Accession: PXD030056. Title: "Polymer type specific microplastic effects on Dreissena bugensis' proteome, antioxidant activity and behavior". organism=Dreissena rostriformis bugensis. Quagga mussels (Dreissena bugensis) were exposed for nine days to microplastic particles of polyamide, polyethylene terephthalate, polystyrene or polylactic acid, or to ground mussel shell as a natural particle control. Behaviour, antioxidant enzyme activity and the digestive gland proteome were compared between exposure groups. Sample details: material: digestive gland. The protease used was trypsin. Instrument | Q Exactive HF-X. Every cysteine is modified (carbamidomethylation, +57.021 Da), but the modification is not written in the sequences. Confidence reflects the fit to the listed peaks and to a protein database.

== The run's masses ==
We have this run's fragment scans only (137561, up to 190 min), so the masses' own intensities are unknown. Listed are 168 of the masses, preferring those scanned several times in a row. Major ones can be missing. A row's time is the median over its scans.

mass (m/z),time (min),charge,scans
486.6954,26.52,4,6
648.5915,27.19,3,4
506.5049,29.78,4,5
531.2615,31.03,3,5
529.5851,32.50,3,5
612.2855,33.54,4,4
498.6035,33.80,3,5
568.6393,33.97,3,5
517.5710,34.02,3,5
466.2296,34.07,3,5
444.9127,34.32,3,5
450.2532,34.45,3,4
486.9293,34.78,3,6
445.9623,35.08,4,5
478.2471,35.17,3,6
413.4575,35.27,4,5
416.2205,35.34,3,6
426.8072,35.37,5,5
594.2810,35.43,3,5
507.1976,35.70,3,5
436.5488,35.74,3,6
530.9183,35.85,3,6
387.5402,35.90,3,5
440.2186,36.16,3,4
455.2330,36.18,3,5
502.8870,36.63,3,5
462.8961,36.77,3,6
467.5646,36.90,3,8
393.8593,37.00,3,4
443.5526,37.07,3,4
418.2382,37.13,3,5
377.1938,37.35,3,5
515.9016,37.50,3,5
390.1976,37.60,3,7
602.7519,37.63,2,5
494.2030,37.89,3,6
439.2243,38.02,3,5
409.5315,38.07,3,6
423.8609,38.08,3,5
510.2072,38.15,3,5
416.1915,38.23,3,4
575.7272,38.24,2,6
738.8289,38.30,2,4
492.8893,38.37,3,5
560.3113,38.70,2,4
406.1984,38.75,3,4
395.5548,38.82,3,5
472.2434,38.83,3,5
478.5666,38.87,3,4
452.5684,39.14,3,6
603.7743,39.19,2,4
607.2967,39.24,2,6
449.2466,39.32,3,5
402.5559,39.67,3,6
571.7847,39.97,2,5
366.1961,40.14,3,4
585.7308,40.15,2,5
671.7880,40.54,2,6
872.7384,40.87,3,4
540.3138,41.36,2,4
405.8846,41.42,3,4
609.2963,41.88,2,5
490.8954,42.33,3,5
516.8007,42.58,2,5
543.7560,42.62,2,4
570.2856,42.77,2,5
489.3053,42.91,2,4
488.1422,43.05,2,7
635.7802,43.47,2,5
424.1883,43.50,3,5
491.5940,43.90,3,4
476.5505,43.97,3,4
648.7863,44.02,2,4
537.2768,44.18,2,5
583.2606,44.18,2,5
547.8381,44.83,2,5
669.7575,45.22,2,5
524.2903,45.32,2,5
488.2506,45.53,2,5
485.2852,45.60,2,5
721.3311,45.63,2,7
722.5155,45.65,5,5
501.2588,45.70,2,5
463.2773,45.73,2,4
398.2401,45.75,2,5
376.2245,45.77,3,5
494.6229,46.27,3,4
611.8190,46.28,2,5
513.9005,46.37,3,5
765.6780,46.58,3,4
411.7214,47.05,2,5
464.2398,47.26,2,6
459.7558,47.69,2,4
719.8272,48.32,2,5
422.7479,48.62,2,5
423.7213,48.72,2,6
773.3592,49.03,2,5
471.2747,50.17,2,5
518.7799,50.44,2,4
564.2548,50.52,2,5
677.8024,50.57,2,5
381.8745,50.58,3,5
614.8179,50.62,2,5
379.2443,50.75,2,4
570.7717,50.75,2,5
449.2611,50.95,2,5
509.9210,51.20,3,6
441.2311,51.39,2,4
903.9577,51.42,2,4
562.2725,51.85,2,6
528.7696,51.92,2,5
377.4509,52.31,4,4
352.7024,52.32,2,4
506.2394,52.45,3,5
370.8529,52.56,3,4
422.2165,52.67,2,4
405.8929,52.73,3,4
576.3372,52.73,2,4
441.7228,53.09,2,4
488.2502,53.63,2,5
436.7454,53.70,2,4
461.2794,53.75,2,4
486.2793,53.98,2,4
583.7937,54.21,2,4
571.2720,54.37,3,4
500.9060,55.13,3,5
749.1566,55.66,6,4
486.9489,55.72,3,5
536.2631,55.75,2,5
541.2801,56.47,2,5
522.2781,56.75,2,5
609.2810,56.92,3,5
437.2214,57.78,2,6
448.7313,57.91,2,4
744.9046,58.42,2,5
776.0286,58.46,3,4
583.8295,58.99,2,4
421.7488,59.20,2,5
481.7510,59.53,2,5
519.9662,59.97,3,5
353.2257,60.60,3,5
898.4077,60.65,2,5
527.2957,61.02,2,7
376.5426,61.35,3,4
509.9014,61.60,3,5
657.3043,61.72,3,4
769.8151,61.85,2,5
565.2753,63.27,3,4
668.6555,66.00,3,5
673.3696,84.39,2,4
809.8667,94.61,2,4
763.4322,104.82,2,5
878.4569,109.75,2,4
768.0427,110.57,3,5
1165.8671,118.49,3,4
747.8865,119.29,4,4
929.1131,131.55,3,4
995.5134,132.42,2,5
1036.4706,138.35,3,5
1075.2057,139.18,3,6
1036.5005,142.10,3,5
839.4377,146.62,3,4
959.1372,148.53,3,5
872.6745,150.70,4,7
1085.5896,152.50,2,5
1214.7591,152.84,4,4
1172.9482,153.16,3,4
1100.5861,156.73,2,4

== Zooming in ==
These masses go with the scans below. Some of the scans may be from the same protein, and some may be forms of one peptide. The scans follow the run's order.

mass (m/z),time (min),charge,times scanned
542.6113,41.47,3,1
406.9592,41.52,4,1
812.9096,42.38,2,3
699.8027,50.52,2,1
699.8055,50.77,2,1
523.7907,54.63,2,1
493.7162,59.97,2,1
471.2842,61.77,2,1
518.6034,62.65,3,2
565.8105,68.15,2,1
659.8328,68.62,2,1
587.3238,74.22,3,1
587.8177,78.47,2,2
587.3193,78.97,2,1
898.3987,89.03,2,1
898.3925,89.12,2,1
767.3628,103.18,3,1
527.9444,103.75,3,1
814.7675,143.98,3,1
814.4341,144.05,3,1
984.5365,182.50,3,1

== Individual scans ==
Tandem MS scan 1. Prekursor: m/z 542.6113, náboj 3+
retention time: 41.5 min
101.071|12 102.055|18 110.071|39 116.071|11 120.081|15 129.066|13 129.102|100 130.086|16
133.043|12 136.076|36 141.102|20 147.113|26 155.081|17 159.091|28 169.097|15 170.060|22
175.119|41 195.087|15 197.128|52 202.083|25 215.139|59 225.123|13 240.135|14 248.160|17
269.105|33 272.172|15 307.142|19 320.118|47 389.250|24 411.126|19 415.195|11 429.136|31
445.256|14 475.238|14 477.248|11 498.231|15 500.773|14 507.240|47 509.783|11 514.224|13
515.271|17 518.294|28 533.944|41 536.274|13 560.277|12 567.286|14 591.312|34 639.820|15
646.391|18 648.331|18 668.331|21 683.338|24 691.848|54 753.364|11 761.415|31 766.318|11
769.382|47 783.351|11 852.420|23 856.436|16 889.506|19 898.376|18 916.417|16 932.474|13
Top hit: ELSNYEKDKETLR picked at isotope +1 (confidence 99%)
From: Dynein regulatory complex subunit 4 (DPMN_175229, A0A9D4E658, Dreissena polymorpha)
Fragment ions:
102.055	a1
136.076	imm Y
175.119	y1
215.139	a2
225.123	b2-H2O
389.250	y3
445.256	y7++
500.773	y8-H2O++
509.783	y8++
518.294	y4
536.274	p-H2O+++
591.312	y9++
639.820	y10-NH3++
646.391	y5
648.331	y10++
683.338	y11-NH3++
691.848	y11++
761.415	y6
889.506	y7

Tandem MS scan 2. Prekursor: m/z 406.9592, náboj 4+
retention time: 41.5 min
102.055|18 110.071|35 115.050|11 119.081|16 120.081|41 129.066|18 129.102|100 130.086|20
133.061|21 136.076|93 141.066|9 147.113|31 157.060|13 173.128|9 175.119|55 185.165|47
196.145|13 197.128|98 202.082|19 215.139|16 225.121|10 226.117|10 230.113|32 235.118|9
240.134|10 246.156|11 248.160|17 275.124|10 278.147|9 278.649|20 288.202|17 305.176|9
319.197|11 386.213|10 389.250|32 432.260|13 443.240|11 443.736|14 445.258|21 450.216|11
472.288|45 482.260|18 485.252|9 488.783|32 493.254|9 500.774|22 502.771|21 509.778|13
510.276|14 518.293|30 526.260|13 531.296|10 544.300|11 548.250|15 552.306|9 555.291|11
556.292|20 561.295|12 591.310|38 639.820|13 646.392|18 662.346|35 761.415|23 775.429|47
Top hit: ELSNYEKDKETLR (confidence 99%)
From: Dynein regulatory complex subunit 4 (DPMN_175229, A0A9D4E658, Dreissena polymorpha)
Fragment ions:
102.055	a1
136.076	imm Y
175.119	y1
215.139	a2
225.121	b2-H2O
288.202	y2
389.250	y3
445.258	y7++
500.774	y8-H2O++
509.778	y8++
510.276	y8++ isotope
518.293	y4
591.310	y9++
639.820	y10-NH3++
646.392	y5
761.415	y6

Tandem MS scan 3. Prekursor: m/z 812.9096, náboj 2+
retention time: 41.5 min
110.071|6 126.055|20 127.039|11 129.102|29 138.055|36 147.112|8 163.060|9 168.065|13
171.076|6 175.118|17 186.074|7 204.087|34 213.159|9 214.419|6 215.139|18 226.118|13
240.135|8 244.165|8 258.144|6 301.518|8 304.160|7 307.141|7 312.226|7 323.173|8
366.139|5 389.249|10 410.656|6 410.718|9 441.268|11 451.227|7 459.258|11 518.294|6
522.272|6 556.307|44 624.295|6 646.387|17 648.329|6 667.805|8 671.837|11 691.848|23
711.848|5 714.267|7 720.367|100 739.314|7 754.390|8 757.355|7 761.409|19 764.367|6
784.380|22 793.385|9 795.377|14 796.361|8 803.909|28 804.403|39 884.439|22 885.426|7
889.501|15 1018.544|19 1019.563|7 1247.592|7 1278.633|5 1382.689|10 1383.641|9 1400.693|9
The same neutral mass as scan 2, at another charge and at about the same time. The peaks in common include that scan's y1, y3, y4, y5 and y6.
Top hit: ELSNYEKDKETLR (confidence 99%)
From: Dynein regulatory complex subunit 4 (DPMN_175229, A0A9D4E658, Dreissena polymorpha)
Fragment ions:
175.118	y1
215.139	a2
389.249	y3
518.294	y4
646.387	y5
648.329	y10++
691.848	y11++
761.409	y6
803.909	p-H2O++
804.403	p-NH3++
889.501	y7
1018.544	y8
1278.633	y10-NH3
1382.689	y11

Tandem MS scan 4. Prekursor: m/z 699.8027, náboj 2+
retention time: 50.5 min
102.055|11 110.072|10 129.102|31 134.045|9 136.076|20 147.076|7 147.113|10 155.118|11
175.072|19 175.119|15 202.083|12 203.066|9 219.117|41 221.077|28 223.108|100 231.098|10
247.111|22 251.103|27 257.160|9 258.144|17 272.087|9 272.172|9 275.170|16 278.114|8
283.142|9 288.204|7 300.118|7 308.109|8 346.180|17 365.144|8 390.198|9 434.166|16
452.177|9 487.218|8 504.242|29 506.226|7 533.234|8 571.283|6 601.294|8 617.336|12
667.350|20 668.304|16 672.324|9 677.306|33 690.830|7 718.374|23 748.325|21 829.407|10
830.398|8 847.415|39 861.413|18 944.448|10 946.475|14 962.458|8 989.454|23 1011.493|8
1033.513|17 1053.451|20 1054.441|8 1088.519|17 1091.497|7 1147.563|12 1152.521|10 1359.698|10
Top hit: KFNNEDITESSD (confidence 90%)
From: LolA-like domain-containing protein (DPMN_181167, A0A9D4DER6, Dreissena polymorpha)
Fragment ions:
102.055	imm E
134.045	y1
203.066	y2-H2O
221.077	y2
308.109	y3
748.325	b6
861.413	b7
944.448	b8-H2O
962.458	b8
1091.497	b9

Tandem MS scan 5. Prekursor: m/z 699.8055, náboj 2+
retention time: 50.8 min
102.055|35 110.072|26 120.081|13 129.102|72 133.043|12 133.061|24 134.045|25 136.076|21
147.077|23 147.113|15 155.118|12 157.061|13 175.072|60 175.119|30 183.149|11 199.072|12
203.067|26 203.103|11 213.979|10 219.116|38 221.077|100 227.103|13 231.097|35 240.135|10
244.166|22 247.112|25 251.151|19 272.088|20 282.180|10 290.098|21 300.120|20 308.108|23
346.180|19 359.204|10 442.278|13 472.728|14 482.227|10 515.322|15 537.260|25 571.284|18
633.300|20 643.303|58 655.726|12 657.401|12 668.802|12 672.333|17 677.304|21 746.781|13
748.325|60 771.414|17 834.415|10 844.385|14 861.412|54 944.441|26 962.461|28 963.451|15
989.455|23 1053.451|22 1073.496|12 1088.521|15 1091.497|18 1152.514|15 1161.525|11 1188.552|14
The same precursor as scan 4 and at about the same time. The peaks in common include that scan's b6, b7, b8, b9, y1, y2 and y3.
Top hit: KFNNEDITESSD (confidence 99%)
From: LolA-like domain-containing protein (DPMN_181167, A0A9D4DER6, Dreissena polymorpha)
Fragment ions:
102.055	imm E
120.081	imm F
134.045	y1
203.067	y2-H2O
221.077	y2
290.098	y3-H2O
308.108	y3
472.728	b8-H2O++
633.300	b5
748.325	b6
844.385	b7-NH3
861.412	b7
944.441	b8-H2O
962.461	b8
1073.496	b9-H2O
1091.497	b9

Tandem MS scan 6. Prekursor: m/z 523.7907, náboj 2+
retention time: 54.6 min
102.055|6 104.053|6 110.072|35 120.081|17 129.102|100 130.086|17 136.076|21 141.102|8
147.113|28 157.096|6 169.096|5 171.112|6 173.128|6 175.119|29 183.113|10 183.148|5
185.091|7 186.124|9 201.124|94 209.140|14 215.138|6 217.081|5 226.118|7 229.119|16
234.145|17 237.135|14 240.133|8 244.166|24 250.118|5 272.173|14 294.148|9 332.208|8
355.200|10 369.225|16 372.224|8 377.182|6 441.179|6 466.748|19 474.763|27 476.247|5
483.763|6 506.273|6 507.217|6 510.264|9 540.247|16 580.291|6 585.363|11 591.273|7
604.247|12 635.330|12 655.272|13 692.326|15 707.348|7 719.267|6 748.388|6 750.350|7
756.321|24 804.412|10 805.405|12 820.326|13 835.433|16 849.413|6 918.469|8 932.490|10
Top hit: KLEDVLDSK (confidence 90%)
From: Dynein regulatory complex subunit 4 (DPMN_175229, A0A9D4E658, Dreissena polymorpha)
Fragment ions:
102.055	imm E
129.102	y1-H2O
130.086	y1-NH3
147.113	y1
234.145	y2
805.405	y7
918.469	y8

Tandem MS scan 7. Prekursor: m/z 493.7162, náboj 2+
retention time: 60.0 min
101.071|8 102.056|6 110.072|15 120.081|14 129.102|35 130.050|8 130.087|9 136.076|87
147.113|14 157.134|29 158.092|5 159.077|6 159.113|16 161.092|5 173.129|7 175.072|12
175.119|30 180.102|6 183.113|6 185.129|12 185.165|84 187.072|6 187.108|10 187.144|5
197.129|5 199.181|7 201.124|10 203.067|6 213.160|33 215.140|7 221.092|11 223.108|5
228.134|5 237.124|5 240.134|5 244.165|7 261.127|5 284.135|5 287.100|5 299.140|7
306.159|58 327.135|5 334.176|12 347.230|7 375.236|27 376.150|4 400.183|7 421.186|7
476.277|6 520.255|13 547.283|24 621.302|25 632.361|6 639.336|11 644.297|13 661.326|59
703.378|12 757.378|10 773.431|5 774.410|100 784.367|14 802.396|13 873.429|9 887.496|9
Top hit: DSYTVDMR (confidence 99%)
From: Omega-crystallin (DPMN_143512, A0A9D4GGH5, Dreissena polymorpha)
Fragment ions:
136.076	imm Y
158.092	y1-NH3
175.072	a2
175.119	y1
203.067	b2
306.159	y2
421.186	y3
520.255	y4
621.302	y5
784.367	y6

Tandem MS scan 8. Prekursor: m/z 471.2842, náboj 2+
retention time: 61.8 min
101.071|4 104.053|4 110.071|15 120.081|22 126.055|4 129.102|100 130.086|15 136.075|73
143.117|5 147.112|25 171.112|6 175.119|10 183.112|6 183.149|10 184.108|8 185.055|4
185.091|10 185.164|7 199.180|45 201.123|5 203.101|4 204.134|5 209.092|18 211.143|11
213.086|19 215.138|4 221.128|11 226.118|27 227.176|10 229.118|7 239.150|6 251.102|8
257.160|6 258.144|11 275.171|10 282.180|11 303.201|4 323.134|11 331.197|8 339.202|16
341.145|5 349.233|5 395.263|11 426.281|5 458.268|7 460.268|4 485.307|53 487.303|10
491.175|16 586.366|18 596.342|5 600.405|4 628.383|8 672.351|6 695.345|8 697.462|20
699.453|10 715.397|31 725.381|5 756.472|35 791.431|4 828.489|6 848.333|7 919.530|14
Top hit: LLTEPLQK (confidence 90%)
From: Dynein regulatory complex subunit 4 (DPMN_175229, A0A9D4E658, Dreissena polymorpha)
Fragment ions:
101.071	imm Q
129.102	y1-H2O
130.086	y1-NH3
147.112	y1
199.180	a2
227.176	b2
257.160	y2-H2O
258.144	y2-NH3
275.171	y2
339.202	int(PLQ)
485.307	y4
596.342	y5-H2O
715.397	y6
828.489	y7

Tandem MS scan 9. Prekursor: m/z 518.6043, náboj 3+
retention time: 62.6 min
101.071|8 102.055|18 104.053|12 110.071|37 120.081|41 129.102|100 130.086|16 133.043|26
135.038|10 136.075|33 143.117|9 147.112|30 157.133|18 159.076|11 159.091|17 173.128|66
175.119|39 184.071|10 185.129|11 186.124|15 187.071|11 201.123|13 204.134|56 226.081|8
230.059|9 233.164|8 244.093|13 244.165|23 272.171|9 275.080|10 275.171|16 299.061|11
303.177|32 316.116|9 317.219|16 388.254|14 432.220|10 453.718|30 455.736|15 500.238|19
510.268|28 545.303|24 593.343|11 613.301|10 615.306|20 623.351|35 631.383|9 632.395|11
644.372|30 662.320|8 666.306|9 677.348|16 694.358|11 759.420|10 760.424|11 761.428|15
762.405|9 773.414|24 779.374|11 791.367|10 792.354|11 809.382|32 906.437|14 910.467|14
Top hit: SLKWEHEVLEQR (confidence 99%)
From: Dynein regulatory complex subunit 4 (DPMN_175229, A0A9D4E658, Dreissena polymorpha)
Fragment ions:
101.071	imm Q
102.055	imm E
110.071	imm H
159.091	imm W
173.128	a2
175.119	y1
201.123	b2
303.177	y2
432.220	y3
455.736	y7++
545.303	y4
613.301	y9++
644.372	y5
677.348	y10++
773.414	y6
910.467	y7

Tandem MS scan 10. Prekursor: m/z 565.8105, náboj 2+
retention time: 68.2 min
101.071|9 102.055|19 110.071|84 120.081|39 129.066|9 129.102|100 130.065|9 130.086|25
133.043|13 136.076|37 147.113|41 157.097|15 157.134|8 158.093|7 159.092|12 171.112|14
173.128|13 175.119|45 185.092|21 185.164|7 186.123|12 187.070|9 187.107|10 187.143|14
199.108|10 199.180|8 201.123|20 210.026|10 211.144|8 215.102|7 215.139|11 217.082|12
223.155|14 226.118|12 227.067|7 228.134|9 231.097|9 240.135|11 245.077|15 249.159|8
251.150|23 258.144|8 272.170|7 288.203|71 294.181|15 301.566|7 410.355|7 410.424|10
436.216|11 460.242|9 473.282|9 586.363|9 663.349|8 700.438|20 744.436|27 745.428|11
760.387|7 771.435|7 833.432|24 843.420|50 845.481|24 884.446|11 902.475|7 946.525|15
Top hit: TLRDELDLR (confidence 60%)
From: Dynein regulatory complex subunit 4 (DPMN_175229, A0A9D4E658, Dreissena polymorpha), if the peptide is right
Fragment ions:
102.055	imm E
158.093	y1-NH3
175.119	y1
187.143	a2
215.139	b2
288.203	y2
760.387	y6
843.420	b7

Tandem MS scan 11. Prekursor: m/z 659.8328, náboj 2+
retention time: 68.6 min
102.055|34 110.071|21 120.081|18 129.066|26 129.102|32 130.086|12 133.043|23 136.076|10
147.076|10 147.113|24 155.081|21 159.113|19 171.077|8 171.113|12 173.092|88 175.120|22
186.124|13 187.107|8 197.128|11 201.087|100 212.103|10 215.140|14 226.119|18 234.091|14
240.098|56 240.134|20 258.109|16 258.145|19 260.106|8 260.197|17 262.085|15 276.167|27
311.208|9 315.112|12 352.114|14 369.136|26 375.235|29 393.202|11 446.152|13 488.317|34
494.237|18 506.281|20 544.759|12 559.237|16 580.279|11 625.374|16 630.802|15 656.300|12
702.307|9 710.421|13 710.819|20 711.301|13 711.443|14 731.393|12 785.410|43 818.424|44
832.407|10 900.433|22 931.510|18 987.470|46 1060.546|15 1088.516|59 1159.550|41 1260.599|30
Top hit: EQELSNEDIIK picked at isotope +1 (confidence 99%)
From: Dynein regulatory complex subunit 4 (DPMN_175229, A0A9D4E658, Dreissena polymorpha)
Fragment ions:
102.055	a1
129.102	y1-H2O
130.086	y1-NH3
147.113	y1
240.098	b2-H2O
258.109	b2
260.197	y2
369.136	b3-H2O
446.152	int(SNED)
731.393	y6
818.424	y7
931.510	y8
1060.546	y9

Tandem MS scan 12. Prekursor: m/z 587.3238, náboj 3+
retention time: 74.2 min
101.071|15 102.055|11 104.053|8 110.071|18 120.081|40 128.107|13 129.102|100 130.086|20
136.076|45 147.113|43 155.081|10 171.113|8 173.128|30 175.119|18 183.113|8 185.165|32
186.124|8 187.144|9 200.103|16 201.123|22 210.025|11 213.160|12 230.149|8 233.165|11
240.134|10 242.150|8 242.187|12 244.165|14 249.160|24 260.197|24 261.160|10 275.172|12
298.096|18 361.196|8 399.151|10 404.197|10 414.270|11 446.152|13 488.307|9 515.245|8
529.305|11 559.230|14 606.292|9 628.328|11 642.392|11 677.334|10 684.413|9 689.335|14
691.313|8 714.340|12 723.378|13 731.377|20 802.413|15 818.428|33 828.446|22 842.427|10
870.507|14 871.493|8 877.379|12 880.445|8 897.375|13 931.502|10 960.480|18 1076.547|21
Top hit: VTLKEQELSNEDIIK picked at isotope +1 (confidence 99%)
From: Dynein regulatory complex subunit 4 (DPMN_175229, A0A9D4E658, Dreissena polymorpha)
Fragment ions:
101.071	imm Q
102.055	imm E
129.102	y1-H2O
130.086	y1-NH3
147.113	y1
173.128	a2
183.113	b2-H2O
187.144	y3++
201.123	b2
242.187	y2-H2O
260.197	y2
446.152	int(SNED)
488.307	y4
515.245	int(KEQE)
723.378	y12++
818.428	y7
828.446	b7
931.502	y8

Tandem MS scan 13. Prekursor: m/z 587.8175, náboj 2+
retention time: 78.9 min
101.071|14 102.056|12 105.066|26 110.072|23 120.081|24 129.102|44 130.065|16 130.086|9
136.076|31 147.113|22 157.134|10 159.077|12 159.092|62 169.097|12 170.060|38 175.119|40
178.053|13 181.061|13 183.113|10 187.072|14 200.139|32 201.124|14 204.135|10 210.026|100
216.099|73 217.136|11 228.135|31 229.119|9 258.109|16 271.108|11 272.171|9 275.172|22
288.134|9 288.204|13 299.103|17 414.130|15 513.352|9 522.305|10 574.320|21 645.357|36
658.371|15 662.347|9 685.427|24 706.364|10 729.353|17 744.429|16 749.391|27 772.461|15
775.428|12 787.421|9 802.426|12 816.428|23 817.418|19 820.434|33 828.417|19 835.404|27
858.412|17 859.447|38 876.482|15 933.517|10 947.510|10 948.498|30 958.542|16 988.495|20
Top hit: SQWSPALTVGK picked at isotope +1 (confidence 99%)
From: UBC core domain-containing protein (DPMN_003187, A0A9D4RSE8, Dreissena polymorpha)
Fragment ions:
101.071	imm Q
129.102	y1-H2O
130.086	y1-NH3
147.113	y1
159.092	imm W
204.135	y2
216.099	b2
685.427	y7
772.461	y8
958.542	y9

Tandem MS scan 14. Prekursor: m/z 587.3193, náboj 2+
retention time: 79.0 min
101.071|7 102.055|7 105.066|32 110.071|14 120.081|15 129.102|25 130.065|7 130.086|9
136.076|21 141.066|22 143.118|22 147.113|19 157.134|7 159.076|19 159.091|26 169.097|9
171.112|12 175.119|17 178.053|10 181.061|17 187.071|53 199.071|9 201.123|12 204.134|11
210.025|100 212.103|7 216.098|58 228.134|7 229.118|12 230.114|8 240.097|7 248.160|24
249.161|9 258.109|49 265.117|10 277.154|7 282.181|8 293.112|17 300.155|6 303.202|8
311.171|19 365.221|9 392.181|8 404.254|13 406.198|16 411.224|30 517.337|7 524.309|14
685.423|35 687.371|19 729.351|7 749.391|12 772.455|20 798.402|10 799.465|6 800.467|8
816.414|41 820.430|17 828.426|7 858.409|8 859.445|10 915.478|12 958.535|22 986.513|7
Top hit: SQWSPALTVGK (confidence 99%)
From: UBC core domain-containing protein (DPMN_003187, A0A9D4RSE8, Dreissena polymorpha)
Fragment ions:
101.071	imm Q
129.102	y1-H2O
130.086	y1-NH3
147.113	y1
159.091	imm W
199.071	b2-NH3
204.134	y2
216.098	b2
282.181	int(PAL)
303.202	y3
404.254	y4
517.337	y5
685.423	y7
772.455	y8
958.535	y9

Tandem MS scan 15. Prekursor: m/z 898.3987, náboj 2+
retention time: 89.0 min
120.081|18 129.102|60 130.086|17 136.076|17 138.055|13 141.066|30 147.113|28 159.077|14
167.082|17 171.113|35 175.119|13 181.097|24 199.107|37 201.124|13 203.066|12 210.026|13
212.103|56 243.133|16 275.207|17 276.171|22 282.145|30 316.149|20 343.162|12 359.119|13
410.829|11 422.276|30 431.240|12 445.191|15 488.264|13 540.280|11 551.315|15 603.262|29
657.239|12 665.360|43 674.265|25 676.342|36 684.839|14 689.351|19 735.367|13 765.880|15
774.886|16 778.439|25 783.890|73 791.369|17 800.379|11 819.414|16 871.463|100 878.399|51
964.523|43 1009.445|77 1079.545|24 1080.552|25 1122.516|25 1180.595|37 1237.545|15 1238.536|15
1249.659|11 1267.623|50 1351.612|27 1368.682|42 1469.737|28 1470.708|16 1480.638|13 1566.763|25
Top hit: SDIENDIMSDTSGHFK (confidence 75%)
Fragment ions:
120.081	imm F
129.102	y1-H2O
130.086	y1-NH3
147.113	y1
203.066	b2
276.171	y2-H2O
316.149	b3
343.162	int(NDI)
359.119	int(END)
431.240	y3
445.191	b4
488.264	y4
657.239	b6-NH3
674.265	b6
676.342	y6
791.369	y7
878.399	y8
1009.445	y9
1122.516	y10
1237.545	y11
1351.612	y12
1480.638	y13

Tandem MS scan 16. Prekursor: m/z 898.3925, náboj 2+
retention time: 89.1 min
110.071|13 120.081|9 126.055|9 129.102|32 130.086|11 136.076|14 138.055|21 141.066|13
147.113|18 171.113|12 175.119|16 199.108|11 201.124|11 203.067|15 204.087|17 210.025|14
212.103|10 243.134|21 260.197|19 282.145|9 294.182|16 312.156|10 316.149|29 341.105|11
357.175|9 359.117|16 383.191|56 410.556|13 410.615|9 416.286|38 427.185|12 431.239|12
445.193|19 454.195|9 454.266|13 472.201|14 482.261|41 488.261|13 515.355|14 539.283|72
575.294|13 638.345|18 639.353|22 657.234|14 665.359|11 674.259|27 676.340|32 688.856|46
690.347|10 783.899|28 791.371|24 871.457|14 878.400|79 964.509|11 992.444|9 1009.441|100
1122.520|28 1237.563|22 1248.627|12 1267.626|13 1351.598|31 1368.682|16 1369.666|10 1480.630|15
Top hit: SDIENDIMSDTSGHFK (confidence 75%)
Fragment ions:
110.071	imm H
120.081	imm F
129.102	y1-H2O
130.086	y1-NH3
147.113	y1
203.067	b2
243.134	int(IE)
294.182	y2
316.149	b3
357.175	int(IEN)
359.117	int(END)
427.185	b4-H2O
431.239	y3
445.193	b4
472.201	int(DIEN)
488.261	y4
575.294	y5
657.234	b6-NH3
674.259	b6
676.340	y6
791.371	y7
878.400	y8
1009.441	y9
1122.520	y10
1237.563	y11
1351.598	y12
1480.630	y13

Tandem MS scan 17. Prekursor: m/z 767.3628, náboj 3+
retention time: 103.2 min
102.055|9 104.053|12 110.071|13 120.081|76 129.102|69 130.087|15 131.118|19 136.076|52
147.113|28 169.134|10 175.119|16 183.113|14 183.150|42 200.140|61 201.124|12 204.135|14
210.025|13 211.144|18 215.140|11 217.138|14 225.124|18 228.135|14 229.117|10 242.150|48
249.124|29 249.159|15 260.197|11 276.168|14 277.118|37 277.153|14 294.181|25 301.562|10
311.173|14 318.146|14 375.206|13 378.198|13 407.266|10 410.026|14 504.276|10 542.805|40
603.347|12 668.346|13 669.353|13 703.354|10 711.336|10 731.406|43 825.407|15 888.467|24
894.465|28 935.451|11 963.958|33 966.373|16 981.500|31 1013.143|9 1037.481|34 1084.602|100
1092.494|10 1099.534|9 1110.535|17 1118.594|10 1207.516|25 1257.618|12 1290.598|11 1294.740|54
Top hit: none found

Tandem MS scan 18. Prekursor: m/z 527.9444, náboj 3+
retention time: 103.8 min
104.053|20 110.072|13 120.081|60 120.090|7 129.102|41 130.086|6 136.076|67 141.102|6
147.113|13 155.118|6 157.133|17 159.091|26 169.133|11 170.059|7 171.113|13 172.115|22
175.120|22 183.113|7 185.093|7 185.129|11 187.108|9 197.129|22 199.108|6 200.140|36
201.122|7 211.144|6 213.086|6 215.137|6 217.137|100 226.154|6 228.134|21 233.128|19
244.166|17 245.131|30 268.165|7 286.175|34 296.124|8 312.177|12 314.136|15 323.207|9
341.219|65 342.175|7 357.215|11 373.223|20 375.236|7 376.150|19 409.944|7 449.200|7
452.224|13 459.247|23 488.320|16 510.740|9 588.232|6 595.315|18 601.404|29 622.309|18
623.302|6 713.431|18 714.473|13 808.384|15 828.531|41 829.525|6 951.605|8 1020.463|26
Top hit: MIFPTDYPFKPPK picked at isotope +1 (confidence 99%)
From: UBC core domain-containing protein (DPMN_003187, A0A9D4RSE8, Dreissena polymorpha)
Fragment ions:
104.053	imm M
120.081	imm F
129.102	y1-H2O
130.086	y1-NH3
136.076	imm Y
147.113	y1
171.113	y3++
217.137	a2
226.154	y2-H2O
244.166	y2
245.131	b2
296.124	int(PTD-H2O)
314.136	int(PTD)
323.207	y3-H2O
341.219	y3
357.215	y6++
373.223	int(PFK)
376.150	int(DYP)
595.315	y10++
713.431	y6

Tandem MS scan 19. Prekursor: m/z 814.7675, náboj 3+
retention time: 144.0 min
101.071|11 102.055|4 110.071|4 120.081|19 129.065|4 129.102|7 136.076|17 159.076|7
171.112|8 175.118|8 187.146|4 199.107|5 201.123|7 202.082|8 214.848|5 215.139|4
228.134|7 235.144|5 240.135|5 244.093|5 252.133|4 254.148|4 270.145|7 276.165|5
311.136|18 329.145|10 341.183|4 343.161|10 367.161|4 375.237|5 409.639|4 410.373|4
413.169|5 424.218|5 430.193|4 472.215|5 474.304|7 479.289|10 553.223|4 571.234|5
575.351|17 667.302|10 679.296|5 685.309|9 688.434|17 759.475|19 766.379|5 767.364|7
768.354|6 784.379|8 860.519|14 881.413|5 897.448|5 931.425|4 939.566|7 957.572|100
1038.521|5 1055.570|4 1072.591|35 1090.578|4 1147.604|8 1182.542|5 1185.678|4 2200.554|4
Top hit: EAQLNEVLSASNLDPTALTVVTR picked at isotope +1 (confidence 98%)
From: Dynein regulatory complex subunit 4 (DPMN_175229, A0A9D4E658, Dreissena polymorpha)
Fragment ions:
101.071	imm Q
102.055	a1
159.076	int(SA)
171.112	int(PT-CO)
175.118	y1
187.146	int(LT-CO)
199.107	int(PT)
201.123	int(LS)
202.082	int(SN)
215.139	int(LT)
228.134	int(LN)
244.093	int(NE)
252.133	int(PTA-H2O)
270.145	int(PTA)
276.165	y2
311.136	b3-H2O
329.145	b3
343.161	int(NEV)
375.237	y3
424.218	b4-H2O
430.193	int(SNLD)
474.304	y4
479.289	y9++
575.351	y5
667.302	b6-H2O
685.309	b6
688.434	y6
759.475	y7
766.379	b7-H2O
767.364	b7-NH3
784.379	b7
860.519	y8
939.566	y9-H2O
957.572	y9
1038.521	b10-NH3
1055.570	y10-NH3
1072.591	y10
1147.604	y22-H2O++
1185.678	y11

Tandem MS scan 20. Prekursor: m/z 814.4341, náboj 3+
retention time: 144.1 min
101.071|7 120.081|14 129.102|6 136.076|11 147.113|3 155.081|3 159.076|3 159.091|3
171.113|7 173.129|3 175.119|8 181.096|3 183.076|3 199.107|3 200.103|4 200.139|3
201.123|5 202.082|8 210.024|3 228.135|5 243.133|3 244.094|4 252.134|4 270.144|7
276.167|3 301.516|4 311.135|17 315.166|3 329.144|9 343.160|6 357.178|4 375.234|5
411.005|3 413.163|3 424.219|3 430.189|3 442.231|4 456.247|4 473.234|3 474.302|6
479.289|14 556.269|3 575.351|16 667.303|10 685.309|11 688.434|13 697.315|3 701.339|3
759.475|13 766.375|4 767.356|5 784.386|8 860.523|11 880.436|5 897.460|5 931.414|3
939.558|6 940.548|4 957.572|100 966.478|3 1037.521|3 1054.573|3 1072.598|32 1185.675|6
Top hit: EAQLNEVLSASNLDPTALTVVTR (confidence 99%)
From: Dynein regulatory complex subunit 4 (DPMN_175229, A0A9D4E658, Dreissena polymorpha)
Fragment ions:
101.071	imm Q
159.076	int(SA)
171.113	int(PT-CO)
173.129	int(LS-CO)
175.119	y1
181.096	int(PT-H2O)
183.076	b2-H2O
199.107	int(PT)
200.103	int(AQ)
200.139	int(LN-CO)
201.123	int(LS)
202.082	int(SN)
228.135	int(LN)
244.094	int(NE)
252.134	int(PTA-H2O)
270.144	int(PTA)
276.167	y2
311.135	b3-H2O
315.166	int(SNL)
329.144	b3
343.160	int(NEV)
357.178	int(LNE)
375.234	y3
424.219	b4-H2O
442.231	b4
456.247	int(LNEV)
474.302	y4
479.289	y9++
556.269	b5
575.351	y5
667.303	b6-H2O
685.309	b6
688.434	y6
759.475	y7
766.375	b7-H2O
767.356	b7-NH3
784.386	b7
860.523	y8
880.436	b8-NH3
897.460	b8
939.558	y9-H2O
940.548	y9-NH3
957.572	y9
966.478	b9-H2O
1037.521	b10-H2O
1054.573	y10-H2O
1072.598	y10
1185.675	y11

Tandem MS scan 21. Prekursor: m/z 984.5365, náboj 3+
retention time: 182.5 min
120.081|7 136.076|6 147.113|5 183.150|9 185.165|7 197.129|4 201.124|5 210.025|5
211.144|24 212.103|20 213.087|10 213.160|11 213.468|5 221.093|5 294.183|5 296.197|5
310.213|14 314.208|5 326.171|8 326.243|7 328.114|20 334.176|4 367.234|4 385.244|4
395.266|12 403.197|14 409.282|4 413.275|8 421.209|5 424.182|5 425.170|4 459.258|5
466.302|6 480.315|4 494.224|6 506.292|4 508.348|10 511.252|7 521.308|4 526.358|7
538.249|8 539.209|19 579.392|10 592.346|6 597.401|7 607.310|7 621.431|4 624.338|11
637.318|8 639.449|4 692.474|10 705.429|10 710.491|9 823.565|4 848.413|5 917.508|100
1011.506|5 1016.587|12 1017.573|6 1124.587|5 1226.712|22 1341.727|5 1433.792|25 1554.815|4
Top hit: VLLSILALM[+15.9949]SEPNPDDPLVPDIANLFK picked at isotope +1 (confidence 75%); alternatively VLLSILALMSEPNP[+15.9949]DDPLVPDIANLFK picked at isotope +1 (confidence 10%); alternatively VLLSILALMSEP[+15.9949]NPDDPLVPDIANLFK picked at isotope +1 (confidence 10%)
From: UBC core domain-containing protein (DPMN_003187, A0A9D4RSE8, Dreissena polymorpha)
Fragment ions for the first candidate:
120.081	imm F
147.113	y1
183.150	int(PL-CO)
185.165	a2
197.129	int(VP)
201.124	int(LS)
211.144	int(PL)
212.103	int(PN)
213.087	int(PD)
213.160	b2
294.183	y2
296.197	int(LLS-H2O)
310.213	int(PLV)
314.208	int(LLS)
326.171	int(DPL)
326.243	b3
328.114	int(PDD)
385.244	int(SILA)
395.266	b4-H2O
413.275	b4
424.182	int(PNPD)
459.258	y8++
508.348	b5-H2O
511.252	int(PDIAN)
521.308	y4
526.358	b5
538.249	int(PDDPL)
539.209	int(PNPDD)
592.346	y5
621.431	b6-H2O
624.338	int(PDIANL)
637.318	int(PDDPLV)
639.449	b6
692.474	b7-H2O
705.429	y6
823.565	b8
917.508	y8
1016.587	y9
1226.712	y11

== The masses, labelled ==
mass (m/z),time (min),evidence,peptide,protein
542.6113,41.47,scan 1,ELSNYEKDKETLR picked at isotope +1,Dynein regulatory complex subunit 4 (A0A9D4E658)
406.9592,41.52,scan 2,ELSNYEKDKETLR,Dynein regulatory complex subunit 4 (A0A9D4E658)
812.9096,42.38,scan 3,ELSNYEKDKETLR,Dynein regulatory complex subunit 4 (A0A9D4E658)
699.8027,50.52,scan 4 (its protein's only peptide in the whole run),KFNNEDITESSD,LolA-like domain-containing protein (A0A9D4DER6) (rests on one peptide)
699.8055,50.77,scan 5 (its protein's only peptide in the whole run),KFNNEDITESSD,LolA-like domain-containing protein (A0A9D4DER6) (rests on one peptide)
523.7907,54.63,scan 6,KLEDVLDSK,Dynein regulatory complex subunit 4 (A0A9D4E658)
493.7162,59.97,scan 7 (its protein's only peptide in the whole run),DSYTVDMR,Omega-crystallin (A0A9D4GGH5) (rests on one peptide)
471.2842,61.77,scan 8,LLTEPLQK,Dynein regulatory complex subunit 4 (A0A9D4E658)
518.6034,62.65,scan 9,SLKWEHEVLEQR,Dynein regulatory complex subunit 4 (A0A9D4E658)
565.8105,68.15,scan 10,TLRDELDLR (uncertain),"Dynein regulatory complex subunit 4 (A0A9D4E658), if the peptide is right"
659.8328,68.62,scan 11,EQELSNEDIIK picked at isotope +1,Dynein regulatory complex subunit 4 (A0A9D4E658)
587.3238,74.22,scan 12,VTLKEQELSNEDIIK picked at isotope +1,Dynein regulatory complex subunit 4 (A0A9D4E658)
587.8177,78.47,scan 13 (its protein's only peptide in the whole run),SQWSPALTVGK picked at isotope +1,UBC core domain-containing protein (A0A9D4RSE8) (rests on one peptide)
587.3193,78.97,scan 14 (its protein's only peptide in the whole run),SQWSPALTVGK,UBC core domain-containing protein (A0A9D4RSE8) (rests on one peptide)
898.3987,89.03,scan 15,SDIENDIMSDTSGHFK (uncertain),-
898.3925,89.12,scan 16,SDIENDIMSDTSGHFK (uncertain),-
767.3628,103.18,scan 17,unknown,-
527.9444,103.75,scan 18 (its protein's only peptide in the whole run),MIFPTDYPFKPPK picked at isotope +1,UBC core domain-containing protein (A0A9D4RSE8) (rests on one peptide)
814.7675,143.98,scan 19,EAQLNEVLSASNLDPTALTVVTR picked at isotope +1,Dynein regulatory complex subunit 4 (A0A9D4E658)
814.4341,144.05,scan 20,EAQLNEVLSASNLDPTALTVVTR,Dynein regulatory complex subunit 4 (A0A9D4E658)
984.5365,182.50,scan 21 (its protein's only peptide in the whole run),VLLSILALM[+15.9949]SEPNPDDPLVPDIANLFK picked at isotope +1 (site uncertain),UBC core domain-containing protein (A0A9D4RSE8) (rests on one peptide)

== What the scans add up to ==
- Scans 1, 2, 3, 6, 8, 9, 11, 12, 19 and 20: 7 peptides of Dynein regulatory complex subunit 4 (DPMN_175229, A0A9D4E658, Dreissena polymorpha). These scans cover residues 156-170, 287-294, 305-317, 332-343 and 391-422 of its 487 residues. Scan 10 may belong here too.
- Scans 13, 14, 18 and 21: 3 peptides of UBC core domain-containing protein (DPMN_003187, A0A9D4RSE8, Dreissena polymorpha). These scans cover residues 54-66 and 91-128 of its 147 residues.